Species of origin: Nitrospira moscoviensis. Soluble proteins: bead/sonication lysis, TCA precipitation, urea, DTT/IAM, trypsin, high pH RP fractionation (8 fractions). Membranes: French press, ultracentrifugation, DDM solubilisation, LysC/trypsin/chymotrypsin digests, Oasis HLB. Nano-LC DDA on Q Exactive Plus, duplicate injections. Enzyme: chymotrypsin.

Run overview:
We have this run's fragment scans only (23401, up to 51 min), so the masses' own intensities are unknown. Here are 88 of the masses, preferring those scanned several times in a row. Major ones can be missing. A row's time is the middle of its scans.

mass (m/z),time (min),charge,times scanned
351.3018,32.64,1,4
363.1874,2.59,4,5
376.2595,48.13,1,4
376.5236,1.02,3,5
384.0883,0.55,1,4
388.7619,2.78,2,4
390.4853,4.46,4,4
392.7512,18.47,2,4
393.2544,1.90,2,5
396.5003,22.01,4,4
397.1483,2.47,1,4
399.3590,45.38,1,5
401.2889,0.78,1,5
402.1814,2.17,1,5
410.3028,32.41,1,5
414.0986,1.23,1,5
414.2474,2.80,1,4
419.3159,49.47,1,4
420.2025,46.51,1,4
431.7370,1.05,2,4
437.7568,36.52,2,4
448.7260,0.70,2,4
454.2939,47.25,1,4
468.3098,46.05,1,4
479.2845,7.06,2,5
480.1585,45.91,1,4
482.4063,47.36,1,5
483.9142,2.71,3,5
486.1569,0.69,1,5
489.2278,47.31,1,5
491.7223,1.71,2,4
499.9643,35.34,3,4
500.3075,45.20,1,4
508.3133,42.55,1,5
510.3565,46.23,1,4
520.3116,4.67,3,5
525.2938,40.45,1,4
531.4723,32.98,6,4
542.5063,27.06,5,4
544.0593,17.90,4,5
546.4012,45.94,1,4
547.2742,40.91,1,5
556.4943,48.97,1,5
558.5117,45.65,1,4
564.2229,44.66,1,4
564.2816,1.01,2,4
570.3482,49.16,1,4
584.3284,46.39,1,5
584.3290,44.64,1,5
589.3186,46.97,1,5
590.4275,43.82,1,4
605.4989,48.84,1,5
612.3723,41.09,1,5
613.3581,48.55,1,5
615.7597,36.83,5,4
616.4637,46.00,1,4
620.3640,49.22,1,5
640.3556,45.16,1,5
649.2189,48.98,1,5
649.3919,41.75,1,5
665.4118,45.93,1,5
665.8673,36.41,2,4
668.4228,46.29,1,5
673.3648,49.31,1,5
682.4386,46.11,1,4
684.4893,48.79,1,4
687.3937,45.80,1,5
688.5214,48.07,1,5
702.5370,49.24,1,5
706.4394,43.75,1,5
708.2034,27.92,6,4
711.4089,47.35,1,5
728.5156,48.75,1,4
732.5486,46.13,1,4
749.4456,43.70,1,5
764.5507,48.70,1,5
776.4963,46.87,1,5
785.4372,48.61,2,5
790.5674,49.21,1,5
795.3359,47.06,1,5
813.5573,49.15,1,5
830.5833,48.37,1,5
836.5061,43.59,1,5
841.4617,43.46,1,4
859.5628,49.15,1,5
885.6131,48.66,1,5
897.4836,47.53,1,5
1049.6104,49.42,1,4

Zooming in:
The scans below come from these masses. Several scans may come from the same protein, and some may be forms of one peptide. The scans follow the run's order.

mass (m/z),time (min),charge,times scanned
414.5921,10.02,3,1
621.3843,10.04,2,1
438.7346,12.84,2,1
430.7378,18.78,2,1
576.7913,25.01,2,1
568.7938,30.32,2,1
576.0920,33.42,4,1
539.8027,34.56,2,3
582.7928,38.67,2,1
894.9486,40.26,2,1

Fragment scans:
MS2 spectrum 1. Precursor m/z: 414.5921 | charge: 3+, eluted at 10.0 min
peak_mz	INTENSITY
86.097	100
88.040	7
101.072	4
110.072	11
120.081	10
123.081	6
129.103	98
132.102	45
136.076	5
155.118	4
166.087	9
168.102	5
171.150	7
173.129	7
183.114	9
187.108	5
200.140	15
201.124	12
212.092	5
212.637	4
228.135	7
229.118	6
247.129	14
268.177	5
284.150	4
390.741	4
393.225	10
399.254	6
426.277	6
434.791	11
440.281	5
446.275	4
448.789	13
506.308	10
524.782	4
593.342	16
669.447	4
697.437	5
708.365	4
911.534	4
Ion assignments:
132.102	y1
247.129	y2
200.140	b2
669.447	b6
399.254	b7^2+
448.789	b8^2+
229.118	y2-H2O
183.114	b2-NH3
212.637	b4-H2O^2+
390.741	b7-NH3^2+
228.135	internal VQ
86.097	immonium L/I
88.040	immonium D
101.072	immonium Q
Best hit: AKKNKVQVVDL, almost certain, 98%
Likely co-fragmented peptide: KRM(+15.99)TDSIRAF/3 at m/z 414.22, with y1 166.087, y3 393.225, y4 506.308, y5 593.342, y6 708.365

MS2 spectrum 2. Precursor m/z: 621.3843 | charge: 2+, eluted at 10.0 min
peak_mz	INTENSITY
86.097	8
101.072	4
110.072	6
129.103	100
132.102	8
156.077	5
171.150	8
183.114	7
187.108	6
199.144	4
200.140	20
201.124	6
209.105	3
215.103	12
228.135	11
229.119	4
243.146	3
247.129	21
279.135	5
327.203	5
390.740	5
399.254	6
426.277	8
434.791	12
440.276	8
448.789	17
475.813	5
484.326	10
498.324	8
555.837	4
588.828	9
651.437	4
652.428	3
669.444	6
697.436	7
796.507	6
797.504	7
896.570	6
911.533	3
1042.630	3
The same neutral mass as scan 1, in a different charge state and at about the same time. Shared peaks include scan 1's b2, b6, b7^2+, b8^2+, y1 and y2.
Ion assignments:
132.102	y1
247.129	y2
1042.630	y9
200.140	b2
669.444	b6
797.504	b7
399.254	b7^2+
896.570	b8
448.789	b8^2+
498.324	b9^2+
555.837	b10^2+
229.119	y2-H2O
183.114	b2-NH3
651.437	b6-H2O
390.740	b7-NH3^2+
440.276	b8-NH3^2+
327.203	internal VQV
86.097	immonium L/I
101.072	immonium Q
Best hit: AKKNKVQVVDL, almost certain, 99%

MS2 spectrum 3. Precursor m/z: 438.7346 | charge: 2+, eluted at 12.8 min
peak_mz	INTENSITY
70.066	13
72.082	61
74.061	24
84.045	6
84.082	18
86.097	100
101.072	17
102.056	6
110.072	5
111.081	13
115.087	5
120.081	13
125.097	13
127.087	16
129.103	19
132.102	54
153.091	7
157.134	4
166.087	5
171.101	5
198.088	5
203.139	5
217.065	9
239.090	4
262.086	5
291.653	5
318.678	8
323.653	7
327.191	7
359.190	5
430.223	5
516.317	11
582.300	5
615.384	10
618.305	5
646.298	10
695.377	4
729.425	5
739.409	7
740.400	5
Ion assignments:
132.102	y1
516.317	y4
615.384	y5
729.425	y6
262.086	b2
646.298	b5
323.653	b5^2+
198.088	b2-CH4SO
582.300	b5-CH4SO
618.305	a5
430.223	p-NH3^2+
72.082	immonium V
84.045	immonium E-H2O
86.097	immonium L/I
102.056	immonium E
Best hit: M(+15.99)NVREVL, almost certain, 99%

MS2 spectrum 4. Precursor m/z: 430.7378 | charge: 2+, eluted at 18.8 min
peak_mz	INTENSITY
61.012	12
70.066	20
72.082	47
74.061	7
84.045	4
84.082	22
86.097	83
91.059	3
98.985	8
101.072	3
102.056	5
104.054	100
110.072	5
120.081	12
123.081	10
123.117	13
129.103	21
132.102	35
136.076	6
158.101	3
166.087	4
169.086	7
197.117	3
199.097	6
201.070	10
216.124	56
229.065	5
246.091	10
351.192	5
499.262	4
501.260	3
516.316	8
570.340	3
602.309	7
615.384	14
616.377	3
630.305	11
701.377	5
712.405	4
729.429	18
Against scan 3, this peptide measures about 15.99 Da lighter. The peaks in common include scan 3's y1, y4, y5 and y6. Moved by the same mass: scan 3's b2 to 246.091, b5 to 630.305.
Ion assignments:
132.102	y1
516.316	y4
615.384	y5
729.429	y6
246.091	b2
501.260	b4
630.305	b5
712.405	y6-NH3
229.065	b2-NH3
602.309	a5
499.262	internal NVRE
72.082	immonium V
84.045	immonium E-H2O
86.097	immonium L/I
102.056	immonium E
104.054	immonium M
Best hit: MNVREVL, almost certain, 99%

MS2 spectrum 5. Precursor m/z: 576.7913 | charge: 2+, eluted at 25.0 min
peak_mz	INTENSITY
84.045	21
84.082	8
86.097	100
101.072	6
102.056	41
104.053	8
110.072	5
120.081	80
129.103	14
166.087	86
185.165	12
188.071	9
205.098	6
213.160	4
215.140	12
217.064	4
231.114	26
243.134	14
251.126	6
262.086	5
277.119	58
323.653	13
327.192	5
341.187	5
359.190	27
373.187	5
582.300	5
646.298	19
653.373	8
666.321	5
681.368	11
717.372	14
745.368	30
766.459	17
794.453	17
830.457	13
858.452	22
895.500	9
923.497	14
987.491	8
Relative to scan 3, this peptide measures about 276.11 Da heavier. Shared peaks include that scan's b2, b5 and b5^2+.
Ion assignments:
166.087	y1
262.086	b2
646.298	b5
323.653	b5^2+
745.368	b6
373.187	b6^2+
858.452	b7
987.491	b8
277.119	y2-H2O
582.300	b5-CH4SO
681.368	b6-CH4SO
794.453	b7-CH4SO
923.497	b8-CH4SO
717.372	a6
830.457	a7
185.165	internal VL-CO
213.160	internal VL
215.140	internal LE-CO
243.134	internal LE
84.045	immonium E-H2O
86.097	immonium L/I
102.056	immonium E
104.053	immonium M
120.081	immonium F
Best hit: M(+15.99)NVREVLEF, almost certain, 99%

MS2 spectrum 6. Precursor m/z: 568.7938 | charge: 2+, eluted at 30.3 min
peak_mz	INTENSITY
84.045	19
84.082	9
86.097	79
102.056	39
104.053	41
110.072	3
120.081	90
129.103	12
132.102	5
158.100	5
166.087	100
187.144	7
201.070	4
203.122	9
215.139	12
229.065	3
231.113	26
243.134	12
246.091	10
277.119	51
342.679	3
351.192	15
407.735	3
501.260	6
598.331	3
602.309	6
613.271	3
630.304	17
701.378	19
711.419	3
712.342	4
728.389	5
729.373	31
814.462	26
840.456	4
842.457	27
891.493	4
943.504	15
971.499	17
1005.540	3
Relative to scan 5, this peptide measures about 15.99 Da lighter. The peaks in common include that scan's y1. Shifted by that mass: scan 5's b2 to 246.091, b5 to 630.304, b6 to 729.373, b7 to 842.457, b8 to 971.499.
Ion assignments:
166.087	y1
891.493	y7
1005.540	y8
246.091	b2
501.260	b4
630.304	b5
729.373	b6
842.457	b7
971.499	b8
277.119	y2-H2O
229.065	b2-NH3
712.342	b6-NH3
602.309	a5
701.378	a6
814.462	a7
943.504	a8
215.139	internal LE-CO
243.134	internal LE
84.045	immonium E-H2O
86.097	immonium L/I
102.056	immonium E
104.053	immonium M
120.081	immonium F
Best hit: MNVREVLEF, almost certain, 99%

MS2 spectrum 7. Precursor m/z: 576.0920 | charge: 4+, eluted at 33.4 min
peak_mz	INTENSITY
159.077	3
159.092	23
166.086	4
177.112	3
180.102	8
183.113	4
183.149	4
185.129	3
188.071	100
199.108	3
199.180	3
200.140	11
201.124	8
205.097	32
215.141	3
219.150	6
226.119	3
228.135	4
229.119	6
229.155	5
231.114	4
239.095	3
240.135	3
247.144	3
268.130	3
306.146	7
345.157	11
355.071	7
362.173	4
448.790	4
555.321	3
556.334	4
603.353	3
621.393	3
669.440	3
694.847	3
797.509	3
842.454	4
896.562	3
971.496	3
Compared with scan 1, this peptide measures about 1059.58 Da heavier. Recurring here: that scan's b2, b6 and b8^2+.
Ion assignments:
205.097	y1
306.146	y2
200.140	b2
669.440	b6
797.509	b7
896.562	b8
448.790	b8^2+
345.157	y3-H2O
183.113	b2-NH3
362.173	internal FVD
159.092	immonium W
Best hit: AKKNKVQVVDLKFVDLIGTW, highly likely, 90%

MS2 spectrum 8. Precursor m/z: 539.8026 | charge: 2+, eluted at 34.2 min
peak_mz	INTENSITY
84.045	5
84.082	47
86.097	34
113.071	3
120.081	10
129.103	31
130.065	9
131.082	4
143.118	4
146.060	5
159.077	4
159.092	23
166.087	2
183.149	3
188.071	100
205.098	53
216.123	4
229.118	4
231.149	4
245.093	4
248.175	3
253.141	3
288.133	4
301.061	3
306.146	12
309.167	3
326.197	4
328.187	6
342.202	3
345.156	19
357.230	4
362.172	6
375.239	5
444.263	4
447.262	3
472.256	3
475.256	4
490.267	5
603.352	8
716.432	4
Ion assignments:
205.098	y1
306.146	y2
375.239	b3
490.267	b4
603.352	b5
716.432	b6
288.133	y2-H2O
345.156	y3-H2O
357.230	b3-H2O
472.256	b4-H2O
248.175	a2
131.082	internal GT-CO
159.077	internal GT
229.118	internal DL
328.187	internal VDL
342.202	internal DLI
362.172	internal FVD
475.256	internal FVDL
84.082	immonium K-NH3
86.097	immonium L/I
120.081	immonium F
159.092	immonium W
Best hit: KFVDLIGTW, almost certain, 99%

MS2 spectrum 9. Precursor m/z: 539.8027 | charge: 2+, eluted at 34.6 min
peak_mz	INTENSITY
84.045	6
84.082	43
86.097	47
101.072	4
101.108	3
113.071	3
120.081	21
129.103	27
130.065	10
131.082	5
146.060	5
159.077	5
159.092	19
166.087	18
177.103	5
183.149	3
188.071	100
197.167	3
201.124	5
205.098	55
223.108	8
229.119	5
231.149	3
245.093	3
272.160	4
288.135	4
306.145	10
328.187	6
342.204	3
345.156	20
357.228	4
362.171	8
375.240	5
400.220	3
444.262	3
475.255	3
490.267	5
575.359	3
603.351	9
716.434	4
The same precursor as scan 8 and at about the same time. Recurring here: scan 8's b3, b4, b5, b6, y1 and y2.
Ion assignments:
205.098	y1
306.145	y2
375.240	b3
490.267	b4
603.351	b5
716.434	b6
288.135	y2-H2O
345.156	y3-H2O
357.228	b3-H2O
101.108	a1
575.359	a5
131.082	internal GT-CO
159.077	internal GT
201.124	internal DL-CO
229.119	internal DL
272.160	internal IGT
328.187	internal VDL
342.204	internal DLI
362.171	internal FVD
475.255	internal FVDL
84.082	immonium K-NH3
86.097	immonium L/I
120.081	immonium F
159.092	immonium W
Best hit: KFVDLIGTW, almost certain, 99%

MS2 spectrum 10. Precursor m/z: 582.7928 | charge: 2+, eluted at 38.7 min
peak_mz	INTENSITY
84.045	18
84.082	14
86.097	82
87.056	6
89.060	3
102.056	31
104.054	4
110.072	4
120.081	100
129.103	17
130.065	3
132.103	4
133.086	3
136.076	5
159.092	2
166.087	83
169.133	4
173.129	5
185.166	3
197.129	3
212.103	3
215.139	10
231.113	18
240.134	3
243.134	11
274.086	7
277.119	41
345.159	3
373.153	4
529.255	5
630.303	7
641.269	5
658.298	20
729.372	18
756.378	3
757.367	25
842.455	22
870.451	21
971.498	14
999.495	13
Compared with scan 6, the neutral mass is about 28.00 Da heavier. The peaks in common include scan 6's y1. Moved by the same mass: scan 6's b2 to 274.086, b4 to 529.255, b5 to 658.298, b6 to 757.367, b7 to 870.451.
Ion assignments:
166.087	y1
274.086	b2
373.153	b3
529.255	b4
658.298	b5
757.367	b6
870.451	b7
999.495	b8
277.119	y2-H2O
641.269	b5-NH3
345.159	a3
630.303	a5
729.372	a6
842.455	a7
971.498	a8
215.139	internal LE-CO
243.134	internal LE
84.045	immonium E-H2O
86.097	immonium L/I
87.056	immonium N
102.056	immonium E
104.054	immonium M
120.081	immonium F
Best hit: (+27.99)-MNVREVLEF, highly likely, 90%

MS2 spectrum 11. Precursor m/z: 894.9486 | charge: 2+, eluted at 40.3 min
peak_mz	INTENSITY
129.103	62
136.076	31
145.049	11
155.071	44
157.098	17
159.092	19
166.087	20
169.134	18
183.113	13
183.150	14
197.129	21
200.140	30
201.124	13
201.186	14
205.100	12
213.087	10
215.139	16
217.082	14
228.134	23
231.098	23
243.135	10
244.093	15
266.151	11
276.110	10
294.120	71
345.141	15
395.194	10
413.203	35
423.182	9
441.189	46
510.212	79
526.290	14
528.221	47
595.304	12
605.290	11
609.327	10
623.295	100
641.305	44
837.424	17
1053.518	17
Ion assignments:
166.087	y1
623.295	y5
294.120	b2
441.189	b3
528.221	b4
641.305	b5
837.424	b7
1053.518	b9
605.290	y5-H2O
276.110	b2-H2O
423.182	b3-H2O
510.212	b4-H2O
169.134	internal PV-CO
183.113	internal SI-H2O
197.129	internal PV
200.140	internal NL-CO
201.124	internal SI
213.087	internal TE-H2O
215.139	internal LT
217.082	internal SE
228.134	internal NL
231.098	internal TE
243.135	internal EL
244.093	internal EN
345.141	internal TEN
413.203	internal PVSE
526.290	internal PVSEL
Best hit: (+27.99)-QHFSIPVSELTENLF, highly likely, 90%

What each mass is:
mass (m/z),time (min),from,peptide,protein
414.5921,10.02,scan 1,AKKNKVQVVDL,glnA
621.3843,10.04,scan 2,AKKNKVQVVDL,glnA
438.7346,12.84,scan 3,M(+15.99)NVREVL,glnA
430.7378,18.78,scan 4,MNVREVL,glnA
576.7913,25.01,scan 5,M(+15.99)NVREVLEF,glnA
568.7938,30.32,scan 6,MNVREVLEF,glnA
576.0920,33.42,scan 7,AKKNKVQVVDLKFVDLIGTW,glnA
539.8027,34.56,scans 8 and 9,KFVDLIGTW,glnA
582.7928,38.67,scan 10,(+27.99)-MNVREVLEF,glnA
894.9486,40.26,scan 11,(+27.99)-QHFSIPVSELTENLF,glnA

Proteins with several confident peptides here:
- Scans 1, 2, 3, 4, 5, 6, 7, 8, 9, 10 and 11: 6 peptides of Glutamine synthetase (glnA, A0A0K2G9R8). These scans cover residues 1-44 of its 469 residues.